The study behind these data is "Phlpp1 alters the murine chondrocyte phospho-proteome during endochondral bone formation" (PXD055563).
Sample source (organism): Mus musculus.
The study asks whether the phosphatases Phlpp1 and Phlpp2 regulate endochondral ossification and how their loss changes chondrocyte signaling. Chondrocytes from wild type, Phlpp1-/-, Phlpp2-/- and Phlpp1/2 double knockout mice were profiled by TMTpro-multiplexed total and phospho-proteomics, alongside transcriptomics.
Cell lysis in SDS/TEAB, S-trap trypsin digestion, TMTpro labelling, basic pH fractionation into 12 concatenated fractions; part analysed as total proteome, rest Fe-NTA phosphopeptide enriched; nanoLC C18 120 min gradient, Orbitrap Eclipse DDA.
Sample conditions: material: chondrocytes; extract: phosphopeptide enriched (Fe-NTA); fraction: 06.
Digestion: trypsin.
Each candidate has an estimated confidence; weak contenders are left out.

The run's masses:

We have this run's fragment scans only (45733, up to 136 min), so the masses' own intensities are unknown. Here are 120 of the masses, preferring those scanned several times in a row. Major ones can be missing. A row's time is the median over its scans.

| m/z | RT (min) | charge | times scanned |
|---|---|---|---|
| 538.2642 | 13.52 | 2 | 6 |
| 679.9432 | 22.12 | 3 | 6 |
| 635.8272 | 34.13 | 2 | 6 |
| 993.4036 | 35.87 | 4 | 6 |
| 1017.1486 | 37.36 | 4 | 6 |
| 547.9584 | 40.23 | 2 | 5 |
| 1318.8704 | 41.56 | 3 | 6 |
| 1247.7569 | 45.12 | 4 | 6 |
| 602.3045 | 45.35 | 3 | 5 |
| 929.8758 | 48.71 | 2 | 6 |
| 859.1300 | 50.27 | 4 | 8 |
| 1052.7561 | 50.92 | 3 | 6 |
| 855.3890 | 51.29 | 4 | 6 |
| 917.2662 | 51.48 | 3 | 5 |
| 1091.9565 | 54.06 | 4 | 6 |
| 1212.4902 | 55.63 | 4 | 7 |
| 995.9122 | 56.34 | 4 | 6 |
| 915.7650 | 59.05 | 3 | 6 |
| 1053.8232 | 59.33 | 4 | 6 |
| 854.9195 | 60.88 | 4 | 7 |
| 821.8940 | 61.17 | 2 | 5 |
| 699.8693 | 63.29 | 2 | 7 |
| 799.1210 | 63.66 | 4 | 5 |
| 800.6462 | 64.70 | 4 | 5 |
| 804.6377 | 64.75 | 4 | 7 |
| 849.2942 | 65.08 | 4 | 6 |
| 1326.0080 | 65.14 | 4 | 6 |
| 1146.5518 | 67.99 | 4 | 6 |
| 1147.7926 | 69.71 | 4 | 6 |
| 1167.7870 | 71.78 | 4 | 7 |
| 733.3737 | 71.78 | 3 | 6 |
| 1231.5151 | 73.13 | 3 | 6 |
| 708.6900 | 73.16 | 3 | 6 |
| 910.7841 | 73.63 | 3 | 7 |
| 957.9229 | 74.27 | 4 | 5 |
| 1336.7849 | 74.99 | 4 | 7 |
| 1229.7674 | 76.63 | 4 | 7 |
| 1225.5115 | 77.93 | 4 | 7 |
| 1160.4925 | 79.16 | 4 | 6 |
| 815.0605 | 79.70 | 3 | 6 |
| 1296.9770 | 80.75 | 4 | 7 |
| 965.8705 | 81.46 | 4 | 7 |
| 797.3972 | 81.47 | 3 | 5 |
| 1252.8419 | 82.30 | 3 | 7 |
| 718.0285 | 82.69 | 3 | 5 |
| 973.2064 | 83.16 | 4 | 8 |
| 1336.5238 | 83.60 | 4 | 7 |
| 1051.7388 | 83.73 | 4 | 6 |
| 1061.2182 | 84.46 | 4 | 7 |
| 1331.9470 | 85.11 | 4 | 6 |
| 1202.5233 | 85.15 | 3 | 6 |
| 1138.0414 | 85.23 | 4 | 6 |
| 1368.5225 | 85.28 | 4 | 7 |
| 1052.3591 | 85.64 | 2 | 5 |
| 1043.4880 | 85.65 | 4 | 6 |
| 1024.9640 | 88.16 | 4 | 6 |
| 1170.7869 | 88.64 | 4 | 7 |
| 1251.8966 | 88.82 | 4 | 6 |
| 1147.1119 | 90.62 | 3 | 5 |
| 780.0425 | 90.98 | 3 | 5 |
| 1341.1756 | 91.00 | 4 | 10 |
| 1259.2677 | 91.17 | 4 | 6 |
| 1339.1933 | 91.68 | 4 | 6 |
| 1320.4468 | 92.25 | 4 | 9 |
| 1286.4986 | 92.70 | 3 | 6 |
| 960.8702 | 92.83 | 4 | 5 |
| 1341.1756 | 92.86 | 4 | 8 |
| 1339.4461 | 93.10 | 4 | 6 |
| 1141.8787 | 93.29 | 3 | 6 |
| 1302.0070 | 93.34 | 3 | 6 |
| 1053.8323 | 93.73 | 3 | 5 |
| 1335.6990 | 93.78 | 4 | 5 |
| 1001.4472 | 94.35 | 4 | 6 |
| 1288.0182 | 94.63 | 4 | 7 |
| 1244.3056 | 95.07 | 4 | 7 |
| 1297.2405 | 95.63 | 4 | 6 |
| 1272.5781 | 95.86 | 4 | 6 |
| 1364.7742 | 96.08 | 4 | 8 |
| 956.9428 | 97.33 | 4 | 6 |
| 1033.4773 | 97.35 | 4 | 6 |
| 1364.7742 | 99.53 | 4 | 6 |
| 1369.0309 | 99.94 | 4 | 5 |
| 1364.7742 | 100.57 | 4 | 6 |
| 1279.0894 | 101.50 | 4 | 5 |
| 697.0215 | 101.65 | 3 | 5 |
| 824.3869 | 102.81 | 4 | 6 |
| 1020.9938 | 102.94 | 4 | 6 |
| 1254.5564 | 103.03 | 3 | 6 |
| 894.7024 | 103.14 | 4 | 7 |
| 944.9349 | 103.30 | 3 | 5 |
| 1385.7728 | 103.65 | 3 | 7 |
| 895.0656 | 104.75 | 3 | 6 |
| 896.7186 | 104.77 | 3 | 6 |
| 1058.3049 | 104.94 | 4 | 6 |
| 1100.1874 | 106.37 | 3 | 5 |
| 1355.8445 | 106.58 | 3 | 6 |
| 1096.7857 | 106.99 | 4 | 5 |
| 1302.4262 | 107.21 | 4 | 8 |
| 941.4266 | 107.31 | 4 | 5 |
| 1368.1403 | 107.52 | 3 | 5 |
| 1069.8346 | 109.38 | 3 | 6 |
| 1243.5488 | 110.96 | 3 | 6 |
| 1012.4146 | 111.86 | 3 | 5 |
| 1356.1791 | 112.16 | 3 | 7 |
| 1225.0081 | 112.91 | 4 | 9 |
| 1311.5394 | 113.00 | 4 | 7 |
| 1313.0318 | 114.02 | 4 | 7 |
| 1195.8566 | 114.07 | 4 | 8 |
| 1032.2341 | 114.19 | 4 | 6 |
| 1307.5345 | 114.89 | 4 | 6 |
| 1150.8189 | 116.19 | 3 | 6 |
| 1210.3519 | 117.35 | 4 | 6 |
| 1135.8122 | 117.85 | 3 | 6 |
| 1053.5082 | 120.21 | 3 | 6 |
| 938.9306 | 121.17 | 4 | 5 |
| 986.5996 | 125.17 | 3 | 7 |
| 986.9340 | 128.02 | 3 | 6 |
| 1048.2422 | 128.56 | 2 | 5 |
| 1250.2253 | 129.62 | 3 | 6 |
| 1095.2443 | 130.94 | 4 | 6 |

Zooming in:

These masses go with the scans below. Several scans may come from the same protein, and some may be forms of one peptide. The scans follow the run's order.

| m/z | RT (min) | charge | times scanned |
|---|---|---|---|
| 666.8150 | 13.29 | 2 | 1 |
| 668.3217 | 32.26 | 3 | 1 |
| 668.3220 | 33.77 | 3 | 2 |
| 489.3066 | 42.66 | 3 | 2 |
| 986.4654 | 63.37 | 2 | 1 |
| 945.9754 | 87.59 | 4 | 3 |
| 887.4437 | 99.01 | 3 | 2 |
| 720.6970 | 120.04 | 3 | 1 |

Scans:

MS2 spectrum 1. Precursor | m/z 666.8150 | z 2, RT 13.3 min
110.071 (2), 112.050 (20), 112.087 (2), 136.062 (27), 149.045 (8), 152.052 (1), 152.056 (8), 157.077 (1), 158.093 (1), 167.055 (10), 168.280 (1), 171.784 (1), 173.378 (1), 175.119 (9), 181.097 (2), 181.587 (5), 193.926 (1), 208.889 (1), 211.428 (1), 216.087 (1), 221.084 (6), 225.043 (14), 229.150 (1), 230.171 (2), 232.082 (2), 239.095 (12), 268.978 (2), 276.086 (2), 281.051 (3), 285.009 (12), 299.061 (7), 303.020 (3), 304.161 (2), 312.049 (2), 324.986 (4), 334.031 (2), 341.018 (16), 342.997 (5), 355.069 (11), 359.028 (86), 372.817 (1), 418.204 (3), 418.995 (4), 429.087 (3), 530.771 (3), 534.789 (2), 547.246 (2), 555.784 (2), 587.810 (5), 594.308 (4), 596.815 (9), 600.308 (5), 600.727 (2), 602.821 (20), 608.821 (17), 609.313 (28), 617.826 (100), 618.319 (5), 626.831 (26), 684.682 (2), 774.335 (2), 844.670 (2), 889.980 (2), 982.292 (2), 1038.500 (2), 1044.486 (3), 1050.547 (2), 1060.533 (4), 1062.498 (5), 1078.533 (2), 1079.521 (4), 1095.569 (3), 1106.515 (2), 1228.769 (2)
Peaks accounted for:
  175.119 y1
  304.161 y2
  418.204 y3
  547.246 y4
  158.093 y1-NH3
  774.335 y7-H3PO4
  1060.533 b7-H3PO4
  530.771 b7-H3PO4++
  617.826 p-H3PO4++
  112.087 R-NH3 immonium
Candidates:
- (tmtpro)-RASS(ph)ENER	65%
- (tmtpro)-RAS(ph)SENER	30%
The peaks do not settle the modification site.
Protein: UV radiation resistance-associated protein (Uvrag, Q8K245)

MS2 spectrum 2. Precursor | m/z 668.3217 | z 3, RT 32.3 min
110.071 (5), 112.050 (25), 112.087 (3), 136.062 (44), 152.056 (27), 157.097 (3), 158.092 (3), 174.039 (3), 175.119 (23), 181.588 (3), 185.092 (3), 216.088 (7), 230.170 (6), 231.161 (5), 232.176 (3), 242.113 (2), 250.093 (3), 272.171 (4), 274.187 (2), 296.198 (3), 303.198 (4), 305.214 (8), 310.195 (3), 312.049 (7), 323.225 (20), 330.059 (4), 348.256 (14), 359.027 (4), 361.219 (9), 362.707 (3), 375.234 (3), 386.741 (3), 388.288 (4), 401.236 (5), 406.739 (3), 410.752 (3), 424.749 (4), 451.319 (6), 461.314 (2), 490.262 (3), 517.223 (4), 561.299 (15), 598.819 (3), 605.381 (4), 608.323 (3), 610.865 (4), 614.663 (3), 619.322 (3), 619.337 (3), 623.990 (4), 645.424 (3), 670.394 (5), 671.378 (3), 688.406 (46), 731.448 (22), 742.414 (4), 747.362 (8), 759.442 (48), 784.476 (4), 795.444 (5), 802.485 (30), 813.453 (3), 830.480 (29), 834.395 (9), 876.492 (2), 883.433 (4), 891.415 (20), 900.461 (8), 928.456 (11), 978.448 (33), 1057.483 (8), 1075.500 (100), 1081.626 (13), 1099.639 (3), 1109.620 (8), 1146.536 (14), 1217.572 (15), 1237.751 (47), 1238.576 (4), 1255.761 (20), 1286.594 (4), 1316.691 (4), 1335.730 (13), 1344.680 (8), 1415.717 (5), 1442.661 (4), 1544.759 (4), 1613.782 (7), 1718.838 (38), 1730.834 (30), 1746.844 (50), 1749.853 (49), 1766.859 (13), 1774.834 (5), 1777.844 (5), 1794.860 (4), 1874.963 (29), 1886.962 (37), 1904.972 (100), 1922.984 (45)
Peaks accounted for:
  175.119 y1
  274.187 y2
  361.219 y3
  490.262 y4
  561.299 y5
  747.362 y7
  834.395 y8
  891.415 y9
  978.448 y10
  1075.500 y11
  1146.536 y12
  1217.572 y13
  461.314 b1
  231.161 b1++
  310.195 b3++
  928.456 b6
  1442.661 b12
  158.092 y1-NH3
  1057.483 y11-H2O
  1286.594 y14-H3PO4
  688.406 b4-H3PO4
  759.442 b5-H3PO4
  830.480 b6-H3PO4
  1238.576 b10-H2O
  608.323 b11-H3PO4++
  1344.680 b12-H3PO4
  1415.717 b13-H3PO4
  1544.759 b14-H3PO4
  900.461 a6
  242.113 int(PSG)
  112.087 R-NH3 immonium
  305.214 tag ion
Candidates:
- (tmtpro)-RASS(ph)AAPSGSGEAESVR	98%
Protein: Pantothenate kinase 2, mitochondrial (Pank2, Q7M753)

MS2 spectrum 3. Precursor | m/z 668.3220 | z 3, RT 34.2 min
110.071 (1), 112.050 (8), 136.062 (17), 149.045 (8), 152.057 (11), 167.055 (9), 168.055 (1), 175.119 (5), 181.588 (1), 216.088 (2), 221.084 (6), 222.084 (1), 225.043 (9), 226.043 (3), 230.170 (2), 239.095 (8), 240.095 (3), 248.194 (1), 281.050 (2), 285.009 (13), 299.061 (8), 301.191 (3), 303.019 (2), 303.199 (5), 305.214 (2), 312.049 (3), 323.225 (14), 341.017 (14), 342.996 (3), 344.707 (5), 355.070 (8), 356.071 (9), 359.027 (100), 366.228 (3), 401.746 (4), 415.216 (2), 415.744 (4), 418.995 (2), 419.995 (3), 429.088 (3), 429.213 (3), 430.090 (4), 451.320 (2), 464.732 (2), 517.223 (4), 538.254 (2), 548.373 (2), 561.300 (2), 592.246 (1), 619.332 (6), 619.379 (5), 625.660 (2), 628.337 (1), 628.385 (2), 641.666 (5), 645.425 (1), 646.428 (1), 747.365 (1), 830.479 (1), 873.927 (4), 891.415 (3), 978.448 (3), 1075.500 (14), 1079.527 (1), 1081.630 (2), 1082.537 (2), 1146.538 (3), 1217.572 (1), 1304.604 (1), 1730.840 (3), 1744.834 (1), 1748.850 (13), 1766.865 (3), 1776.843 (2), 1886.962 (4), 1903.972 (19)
The same precursor as scan 2, but 2 min later. A modification may sit on another residue here, which would move the fragments between the two sites. Recurring here: that scan's y1, y5, y7, y9, y10, y11, y12 and y13.
Peaks accounted for:
  175.119 y1
  561.300 y5
  747.365 y7
  891.415 y9
  978.448 y10
  1075.500 y11
  538.254 y11++
  1146.538 y12
  1217.572 y13
  1304.604 y14
  429.213 b5++
  464.732 b6++
  301.191 b3-H3PO4++
  344.707 b4-H3PO4++
  830.479 b6-H3PO4
  415.744 b6-H3PO4++
  305.214 tag ion
Candidates:
- (tmtpro)-RAS(ph)SAAPSGSGEAESVR	70%
- (tmtpro)-RASS(ph)AAPSGSGEAESVR	20%
The peaks do not settle the modification site.
Protein: Pantothenate kinase 2, mitochondrial (Pank2, Q7M753)

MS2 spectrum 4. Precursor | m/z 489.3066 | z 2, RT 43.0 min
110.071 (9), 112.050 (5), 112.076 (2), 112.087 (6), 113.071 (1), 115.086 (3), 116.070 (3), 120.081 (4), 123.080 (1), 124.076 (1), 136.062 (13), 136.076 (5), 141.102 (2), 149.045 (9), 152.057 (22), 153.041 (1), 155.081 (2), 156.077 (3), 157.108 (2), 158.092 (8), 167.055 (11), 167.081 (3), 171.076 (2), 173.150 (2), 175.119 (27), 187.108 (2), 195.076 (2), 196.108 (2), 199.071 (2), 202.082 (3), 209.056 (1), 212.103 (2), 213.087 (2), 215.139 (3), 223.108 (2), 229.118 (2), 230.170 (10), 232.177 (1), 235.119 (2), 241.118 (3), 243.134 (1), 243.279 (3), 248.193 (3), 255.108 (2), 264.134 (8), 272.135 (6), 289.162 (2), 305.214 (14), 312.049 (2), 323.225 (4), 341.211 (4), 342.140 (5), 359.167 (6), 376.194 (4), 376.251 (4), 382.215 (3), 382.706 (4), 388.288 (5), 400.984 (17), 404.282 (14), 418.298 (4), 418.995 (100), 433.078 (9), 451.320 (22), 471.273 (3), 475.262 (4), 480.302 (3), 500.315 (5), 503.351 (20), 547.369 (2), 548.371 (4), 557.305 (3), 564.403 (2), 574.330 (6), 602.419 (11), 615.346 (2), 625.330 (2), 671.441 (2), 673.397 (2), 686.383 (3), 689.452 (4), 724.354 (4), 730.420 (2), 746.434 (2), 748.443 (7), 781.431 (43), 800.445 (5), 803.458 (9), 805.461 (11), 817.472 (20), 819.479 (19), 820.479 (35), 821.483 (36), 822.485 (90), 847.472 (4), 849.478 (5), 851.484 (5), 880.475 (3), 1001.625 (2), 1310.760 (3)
Peaks accounted for:
  175.119 y1
  289.162 y3
  376.194 y4
  475.262 y5
  574.330 y6
  404.282 b1
  503.351 b2
  602.419 b3
  689.452 b4
  157.108 y1-H2O
  158.092 y1-NH3
  272.135 y3-NH3
  359.167 y4-NH3
  557.305 y6-NH3
  671.441 b4-H2O
  480.302 p-H2O++
  112.087 R-NH3 immonium
  305.214 tag ion
Candidates:
- (tmtpro)-VVVSGGR	90%
Protein: Electron transfer flavoprotein subunit alpha, mitochondrial (Etfa, Q99LC5)

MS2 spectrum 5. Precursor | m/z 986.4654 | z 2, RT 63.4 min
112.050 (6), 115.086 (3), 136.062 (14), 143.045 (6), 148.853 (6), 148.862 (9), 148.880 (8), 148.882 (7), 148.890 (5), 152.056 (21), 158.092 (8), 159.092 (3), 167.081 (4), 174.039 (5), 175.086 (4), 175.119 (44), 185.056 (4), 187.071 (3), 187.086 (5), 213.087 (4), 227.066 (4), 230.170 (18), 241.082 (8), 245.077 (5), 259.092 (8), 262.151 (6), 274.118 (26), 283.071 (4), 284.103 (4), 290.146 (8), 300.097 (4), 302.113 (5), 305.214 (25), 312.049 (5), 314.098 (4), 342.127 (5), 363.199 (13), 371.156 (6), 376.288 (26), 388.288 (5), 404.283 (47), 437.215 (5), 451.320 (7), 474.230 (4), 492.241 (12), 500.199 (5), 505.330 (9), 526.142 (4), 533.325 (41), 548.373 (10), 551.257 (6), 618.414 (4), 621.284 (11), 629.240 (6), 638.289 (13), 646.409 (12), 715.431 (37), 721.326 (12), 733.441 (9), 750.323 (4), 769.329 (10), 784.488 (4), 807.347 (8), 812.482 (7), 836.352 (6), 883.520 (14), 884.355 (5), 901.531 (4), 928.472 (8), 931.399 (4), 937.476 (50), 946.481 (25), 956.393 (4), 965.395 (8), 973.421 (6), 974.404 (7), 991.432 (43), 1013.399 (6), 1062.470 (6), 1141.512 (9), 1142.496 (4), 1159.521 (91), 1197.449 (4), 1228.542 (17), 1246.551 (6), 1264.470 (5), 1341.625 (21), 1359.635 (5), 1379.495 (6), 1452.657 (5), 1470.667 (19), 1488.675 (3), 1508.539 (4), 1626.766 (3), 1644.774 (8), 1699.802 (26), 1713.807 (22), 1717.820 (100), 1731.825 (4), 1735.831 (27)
Peaks accounted for:
  175.119 y1
  262.151 y2
  363.199 y3
  492.241 y4
  621.284 y5
  750.323 y6
  807.347 y7
  991.432 y9
  1062.470 y10
  1159.521 y11
  404.283 b1
  533.325 b2
  646.409 b3
  158.092 y1-NH3
  474.230 y4-H2O
  973.421 y9-H2O
  974.404 y9-NH3
  1141.512 y11-H2O
  1142.496 y11-NH3
  1228.542 y12-H3PO4
  1341.625 y13-H3PO4
  1470.667 y14-H3PO4
  715.431 b4-H3PO4
  812.482 b5-H3PO4
  883.520 b6-H3PO4
  376.288 a1
  505.330 a2
  618.414 a3
  937.476 p-H3PO4++
  187.071 int(GE)
  241.082 int(EE-H2O)
  259.092 int(EE)
  371.156 int(PSGE)
  500.199 int(PSGEE)
  629.240 int(PSGEEE)
  305.214 tag ion
Candidates:
- (tmtpro)-VELS(ph)PAPSGEEETSR	99%
Protein: Activated CDC42 kinase 1 (Tnk2, O54967)

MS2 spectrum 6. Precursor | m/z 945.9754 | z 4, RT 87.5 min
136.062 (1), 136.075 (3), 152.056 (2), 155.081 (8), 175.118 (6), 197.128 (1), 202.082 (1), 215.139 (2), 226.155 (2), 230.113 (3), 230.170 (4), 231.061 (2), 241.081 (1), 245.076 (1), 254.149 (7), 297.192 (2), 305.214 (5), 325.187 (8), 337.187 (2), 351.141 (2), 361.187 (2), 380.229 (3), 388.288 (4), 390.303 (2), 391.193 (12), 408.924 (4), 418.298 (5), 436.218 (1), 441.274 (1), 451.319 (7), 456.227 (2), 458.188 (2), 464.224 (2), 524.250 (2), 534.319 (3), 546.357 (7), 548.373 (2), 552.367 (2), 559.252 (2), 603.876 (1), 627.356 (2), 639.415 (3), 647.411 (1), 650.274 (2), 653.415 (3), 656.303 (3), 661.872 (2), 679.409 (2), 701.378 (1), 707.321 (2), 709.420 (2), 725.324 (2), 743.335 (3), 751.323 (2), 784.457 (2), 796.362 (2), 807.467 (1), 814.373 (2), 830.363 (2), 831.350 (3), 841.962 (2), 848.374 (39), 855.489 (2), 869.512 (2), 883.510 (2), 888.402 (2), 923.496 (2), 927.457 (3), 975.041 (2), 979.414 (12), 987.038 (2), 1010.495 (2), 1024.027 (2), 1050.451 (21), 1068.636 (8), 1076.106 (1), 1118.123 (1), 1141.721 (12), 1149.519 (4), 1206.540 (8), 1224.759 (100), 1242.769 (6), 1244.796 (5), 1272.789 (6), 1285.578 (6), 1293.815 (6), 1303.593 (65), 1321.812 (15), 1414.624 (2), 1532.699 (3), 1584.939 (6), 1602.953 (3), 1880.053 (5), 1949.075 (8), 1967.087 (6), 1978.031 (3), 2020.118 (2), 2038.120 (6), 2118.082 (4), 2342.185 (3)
Peaks accounted for:
  175.118 y1
  391.193 y3
  650.274 y6
  751.323 y7
  848.374 y8
  979.414 y9
  1050.451 y10
  1149.519 y11
  1206.540 y12
  1303.593 y13
  1532.699 y15
  418.298 b1
  546.357 b2
  709.420 b3
  1141.721 b4
  1242.769 b5
  1978.031 b11
  830.363 y8-H2O
  831.350 y8-NH3
  1285.578 y13-H2O
  1414.624 y14-NH3
  707.321 y14-H2O++
  1224.759 b5-H2O
  1321.812 b6-H2O
  1602.953 b9-H3PO4
  841.962 b9-H2O++
  883.510 b10-H3PO4++
  923.496 b10-H2O++
  1880.053 b11-H3PO4
  1967.087 b12-H3PO4
  1024.027 b12-H2O++
  2038.120 b13-H3PO4
  2118.082 b13-H2O
  1076.106 b14-H3PO4++
  390.303 a1
  155.081 int(PG)
  197.128 int(LT-H2O)
  202.082 int(NS)
  215.139 int(LT)
  230.113 int(TQ)
  254.149 int(PGV)
  325.187 int(PGVA)
  456.227 int(PGVAM)
  458.188 int(PTSGD)
  136.075 Y immonium
  305.214 tag ion
Candidates:
- (tmtpro)-LQYK(tmtpro)TPPPS(ph)YNSALTQPGVAMPTSGDSER	50%
- (tmtpro)-LQYK(tmtpro)T(ph)PPPSYNSALTQPGVAMPTSGDSER	50%
The peaks do not settle the modification site.
Protein: UV radiation resistance-associated protein (Uvrag, Q8K245)

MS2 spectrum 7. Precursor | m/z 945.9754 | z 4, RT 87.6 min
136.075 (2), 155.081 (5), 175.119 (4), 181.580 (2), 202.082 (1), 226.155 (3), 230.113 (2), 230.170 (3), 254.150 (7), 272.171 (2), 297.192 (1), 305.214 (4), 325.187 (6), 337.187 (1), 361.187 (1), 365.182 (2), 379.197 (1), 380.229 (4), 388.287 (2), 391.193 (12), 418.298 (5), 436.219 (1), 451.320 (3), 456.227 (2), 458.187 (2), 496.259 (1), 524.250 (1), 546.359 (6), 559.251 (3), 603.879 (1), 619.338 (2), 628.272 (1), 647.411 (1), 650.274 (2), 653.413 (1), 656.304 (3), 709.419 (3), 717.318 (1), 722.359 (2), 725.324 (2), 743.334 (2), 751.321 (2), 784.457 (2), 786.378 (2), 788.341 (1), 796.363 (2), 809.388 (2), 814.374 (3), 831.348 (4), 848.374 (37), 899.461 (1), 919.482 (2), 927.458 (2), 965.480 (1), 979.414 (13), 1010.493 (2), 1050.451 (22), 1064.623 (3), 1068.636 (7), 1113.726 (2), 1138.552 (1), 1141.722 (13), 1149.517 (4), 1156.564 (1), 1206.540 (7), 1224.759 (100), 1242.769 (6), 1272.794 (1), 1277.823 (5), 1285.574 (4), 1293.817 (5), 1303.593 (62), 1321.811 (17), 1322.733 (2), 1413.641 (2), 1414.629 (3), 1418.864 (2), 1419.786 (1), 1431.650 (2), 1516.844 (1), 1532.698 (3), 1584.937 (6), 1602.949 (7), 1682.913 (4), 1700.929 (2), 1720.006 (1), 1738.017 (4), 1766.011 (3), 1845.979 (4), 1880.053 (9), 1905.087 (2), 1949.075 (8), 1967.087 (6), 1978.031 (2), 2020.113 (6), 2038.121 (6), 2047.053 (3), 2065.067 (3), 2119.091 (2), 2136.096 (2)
Peaks accounted for:
  175.119 y1
  391.193 y3
  650.274 y6
  751.321 y7
  848.374 y8
  979.414 y9
  1050.451 y10
  1149.517 y11
  1206.540 y12
  1303.593 y13
  1431.650 y14
  1532.698 y15
  418.298 b1
  546.359 b2
  709.419 b3
  1141.722 b4
  1322.733 b5
  1419.786 b6
  1516.844 b7
  1700.929 b9
  1978.031 b11
  2065.067 b12
  2136.096 b13
  831.348 y8-NH3
  1285.574 y13-H2O
  1413.641 y14-H2O
  1414.629 y14-NH3
  1224.759 b5-H3PO4
  1321.811 b6-H3PO4
  1418.864 b7-H3PO4
  1602.949 b9-H3PO4
  1682.913 b9-H2O
  1766.011 b10-H3PO4
  1845.979 b10-H2O
  1880.053 b11-H3PO4
  1967.087 b12-H3PO4
  2047.053 b12-H2O
  2038.121 b13-H3PO4
  2119.091 b13-NH3
  1113.726 a4
  155.081 int(PG)
  202.082 int(NS)
  230.113 int(TQ)
  254.150 int(PGV)
  325.187 int(PGVA)
  379.197 int(PPPS)
  456.227 int(PGVAM)
  458.187 int(PTSGD)
  559.251 int(PPSYN)
  656.304 int(PPPSYN)
  136.075 Y immonium
  305.214 tag ion
Candidates:
- (tmtpro)-LQYK(tmtpro)T(ph)PPPSYNSALTQPGVAMPTSGDSER	98%
Protein: UV radiation resistance-associated protein (Uvrag, Q8K245)

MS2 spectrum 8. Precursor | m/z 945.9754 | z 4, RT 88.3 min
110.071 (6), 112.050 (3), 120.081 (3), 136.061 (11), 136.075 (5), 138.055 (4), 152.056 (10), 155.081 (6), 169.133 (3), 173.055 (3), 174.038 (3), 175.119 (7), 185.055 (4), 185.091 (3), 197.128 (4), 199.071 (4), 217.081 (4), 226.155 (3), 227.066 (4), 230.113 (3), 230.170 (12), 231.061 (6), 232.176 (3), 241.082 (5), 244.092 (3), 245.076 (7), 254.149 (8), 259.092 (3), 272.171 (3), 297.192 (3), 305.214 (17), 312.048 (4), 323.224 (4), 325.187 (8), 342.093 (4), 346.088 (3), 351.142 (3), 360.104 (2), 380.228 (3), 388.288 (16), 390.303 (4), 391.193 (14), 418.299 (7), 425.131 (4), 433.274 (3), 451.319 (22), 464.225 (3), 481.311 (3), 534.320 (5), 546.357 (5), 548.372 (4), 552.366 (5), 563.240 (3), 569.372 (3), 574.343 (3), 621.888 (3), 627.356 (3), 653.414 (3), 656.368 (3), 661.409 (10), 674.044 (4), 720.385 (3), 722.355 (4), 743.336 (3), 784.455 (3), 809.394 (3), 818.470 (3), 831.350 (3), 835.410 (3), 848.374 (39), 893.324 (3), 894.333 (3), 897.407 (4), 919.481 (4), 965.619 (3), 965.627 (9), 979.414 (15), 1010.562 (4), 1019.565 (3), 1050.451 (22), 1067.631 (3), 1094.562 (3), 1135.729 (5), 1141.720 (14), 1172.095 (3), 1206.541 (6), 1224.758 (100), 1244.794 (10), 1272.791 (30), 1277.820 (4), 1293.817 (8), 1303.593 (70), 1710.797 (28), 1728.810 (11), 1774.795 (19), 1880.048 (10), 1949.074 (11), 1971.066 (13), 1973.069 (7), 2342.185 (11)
Same precursor as scan 7. Recurring here: scan 7's b4, y1, y3, y8, y9, y10, y12 and y13.
Peaks accounted for:
  175.119 y1
  391.193 y3
  563.240 y5
  848.374 y8
  979.414 y9
  1050.451 y10
  1206.541 y12
  1303.593 y13
  418.299 b1
  546.357 b2
  1141.720 b4
  831.350 y8-NH3
  1224.758 b5-H3PO4
  661.409 b6-H3PO4++
  1880.048 b11-H3PO4
  1019.565 b13-H3PO4++
  390.303 a1
  155.081 int(PG)
  173.055 int(GD)
  185.091 int(PS)
  199.071 int(SE-H2O)
  217.081 int(SE)
  230.113 int(TQ)
  254.149 int(PGV)
  325.187 int(PGVA)
  136.075 Y immonium
  305.214 tag ion
Candidates:
- (tmtpro)-LQYK(tmtpro)T(ph)PPPSYNSALTQPGVAMPTSGDSER	85%
- (tmtpro)-LQYK(tmtpro)TPPPS(ph)YNSALTQPGVAMPTSGDSER	10%
The peaks do not settle the modification site.
Protein: UV radiation resistance-associated protein (Uvrag, Q8K245)

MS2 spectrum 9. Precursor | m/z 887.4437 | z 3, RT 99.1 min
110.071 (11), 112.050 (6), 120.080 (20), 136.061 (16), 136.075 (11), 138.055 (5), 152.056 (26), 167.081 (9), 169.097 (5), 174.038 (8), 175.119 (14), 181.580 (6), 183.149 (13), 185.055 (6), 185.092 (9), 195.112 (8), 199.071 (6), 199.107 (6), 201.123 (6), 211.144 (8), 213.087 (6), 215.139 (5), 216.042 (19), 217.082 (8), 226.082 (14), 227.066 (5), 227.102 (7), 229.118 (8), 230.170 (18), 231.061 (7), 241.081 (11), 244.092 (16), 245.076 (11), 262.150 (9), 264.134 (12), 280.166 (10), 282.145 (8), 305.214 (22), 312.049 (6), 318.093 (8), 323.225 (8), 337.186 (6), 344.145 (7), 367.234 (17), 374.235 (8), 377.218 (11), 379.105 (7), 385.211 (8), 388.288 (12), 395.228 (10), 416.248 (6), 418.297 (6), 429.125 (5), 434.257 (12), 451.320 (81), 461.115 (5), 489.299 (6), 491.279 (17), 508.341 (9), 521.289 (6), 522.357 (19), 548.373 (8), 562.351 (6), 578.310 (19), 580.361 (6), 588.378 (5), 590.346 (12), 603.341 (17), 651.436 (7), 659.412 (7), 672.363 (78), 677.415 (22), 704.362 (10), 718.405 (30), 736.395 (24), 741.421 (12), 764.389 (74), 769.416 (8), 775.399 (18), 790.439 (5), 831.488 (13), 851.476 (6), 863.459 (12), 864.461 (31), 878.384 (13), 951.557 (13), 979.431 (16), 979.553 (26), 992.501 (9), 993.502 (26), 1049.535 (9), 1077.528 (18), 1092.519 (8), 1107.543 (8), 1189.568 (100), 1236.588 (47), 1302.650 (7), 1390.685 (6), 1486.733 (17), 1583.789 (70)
Peaks accounted for:
  175.119 y1
  262.150 y2
  878.384 y8
  979.431 y9
  1092.519 y10
  1189.568 y11
  1302.650 y12
  1486.733 y14
  1583.789 y15
  489.299 b2
  603.341 b3
  1077.528 b7
  672.363 b4-H3PO4
  769.416 b5-H3PO4
  979.553 b7-H3PO4
  1049.535 a7
  264.134 int(PPS-H2O)
  282.145 int(PPS)
  395.228 int(LPPS)
  305.214 tag ion
Candidates:
- (tmtpro)-PSNS(ph)PPLPPSLPLTGTAEEESR	99%
Protein: Echinoderm microtubule-associated protein-like 4 (Eml4, Q3UMY5)

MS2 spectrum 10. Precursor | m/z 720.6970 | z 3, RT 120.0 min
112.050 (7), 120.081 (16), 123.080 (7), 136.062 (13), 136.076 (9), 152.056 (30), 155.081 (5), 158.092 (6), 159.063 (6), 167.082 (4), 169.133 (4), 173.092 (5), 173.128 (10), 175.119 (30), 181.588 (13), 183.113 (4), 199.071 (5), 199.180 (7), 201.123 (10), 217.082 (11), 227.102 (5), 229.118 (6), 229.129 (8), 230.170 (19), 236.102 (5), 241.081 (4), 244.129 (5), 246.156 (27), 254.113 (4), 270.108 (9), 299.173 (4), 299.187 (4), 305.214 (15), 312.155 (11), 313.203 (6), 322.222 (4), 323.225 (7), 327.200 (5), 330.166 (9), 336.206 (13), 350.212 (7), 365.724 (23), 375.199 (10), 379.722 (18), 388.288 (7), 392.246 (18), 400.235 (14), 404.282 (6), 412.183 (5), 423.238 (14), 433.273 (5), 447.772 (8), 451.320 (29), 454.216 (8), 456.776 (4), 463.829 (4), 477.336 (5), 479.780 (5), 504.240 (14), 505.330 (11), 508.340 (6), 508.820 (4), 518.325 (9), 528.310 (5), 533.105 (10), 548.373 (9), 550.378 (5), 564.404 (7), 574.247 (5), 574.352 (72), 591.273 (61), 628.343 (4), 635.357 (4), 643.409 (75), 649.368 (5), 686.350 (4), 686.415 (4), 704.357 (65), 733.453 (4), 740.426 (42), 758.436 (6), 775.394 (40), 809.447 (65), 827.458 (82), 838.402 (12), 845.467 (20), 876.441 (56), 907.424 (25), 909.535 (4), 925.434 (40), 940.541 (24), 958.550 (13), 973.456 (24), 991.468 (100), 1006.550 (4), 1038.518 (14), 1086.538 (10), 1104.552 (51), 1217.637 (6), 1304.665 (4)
Peaks accounted for:
  175.119 y1
  246.156 y2
  375.199 y3
  504.240 y4
  591.273 y5
  704.357 y6
  775.394 y7
  876.441 y8
  991.468 y9
  1104.552 y10
  1217.637 y11
  1304.665 y12
  392.246 b1
  505.330 b2
  158.092 y1-NH3
  229.129 y2-NH3
  574.247 y5-NH3
  686.350 y6-H2O
  973.456 y9-H2O
  1086.538 y10-H2O
  574.352 b3-H3PO4
  758.436 b5-H3PO4
  838.402 b5-H2O
  845.467 b6-H3PO4
  925.434 b6-H2O
  958.550 b7-H3PO4
  1038.518 b7-H2O
  477.336 a2
  155.081 int(TA-H2O)
  173.092 int(TA)
  173.128 int(SL-CO)
  183.113 int(SL-H2O)
  199.071 int(DT-H2O)
  201.123 int(SL)
  217.082 int(DT)
  229.118 int(LD)
  312.155 int(LDT-H2O)
  330.166 int(LDT)
  305.214 tag ion
Candidates:
- (tmtpro)-SIS(ph)PSSLLDTAISEEAR	99%
Protein: Serine/threonine-protein kinase SIK1 (Sik1, Q60670)

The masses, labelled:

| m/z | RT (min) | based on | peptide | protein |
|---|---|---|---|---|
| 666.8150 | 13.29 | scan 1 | (tmtpro)-RASS(ph)ENER (site uncertain) | Uvrag |
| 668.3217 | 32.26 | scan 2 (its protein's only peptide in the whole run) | (tmtpro)-RASS(ph)AAPSGSGEAESVR | Pank2 (rests on one peptide) |
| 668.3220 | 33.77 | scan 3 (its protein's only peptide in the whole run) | (tmtpro)-RAS(ph)SAAPSGSGEAESVR (site uncertain) | Pank2 (rests on one peptide) |
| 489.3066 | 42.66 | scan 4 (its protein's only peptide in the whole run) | (tmtpro)-VVVSGGR | Etfa (rests on one peptide) |
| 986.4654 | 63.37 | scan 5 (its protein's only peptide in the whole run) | (tmtpro)-VELS(ph)PAPSGEEETSR | Tnk2 (rests on one peptide) |
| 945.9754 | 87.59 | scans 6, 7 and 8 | (tmtpro)-LQYK(tmtpro)T(ph)PPPSYNSALTQPGVAMPTSGDSER | Uvrag |
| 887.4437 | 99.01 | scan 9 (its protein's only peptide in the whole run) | (tmtpro)-PSNS(ph)PPLPPSLPLTGTAEEESR | Eml4 (rests on one peptide) |
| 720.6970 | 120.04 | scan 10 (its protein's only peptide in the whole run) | (tmtpro)-SIS(ph)PSSLLDTAISEEAR | Sik1 (rests on one peptide) |

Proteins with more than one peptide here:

- Scans 1, 6, 7 and 8: 2 peptides of UV radiation resistance-associated protein (Uvrag, Q8K245). These scans cover residues 505-541 of its 698 residues.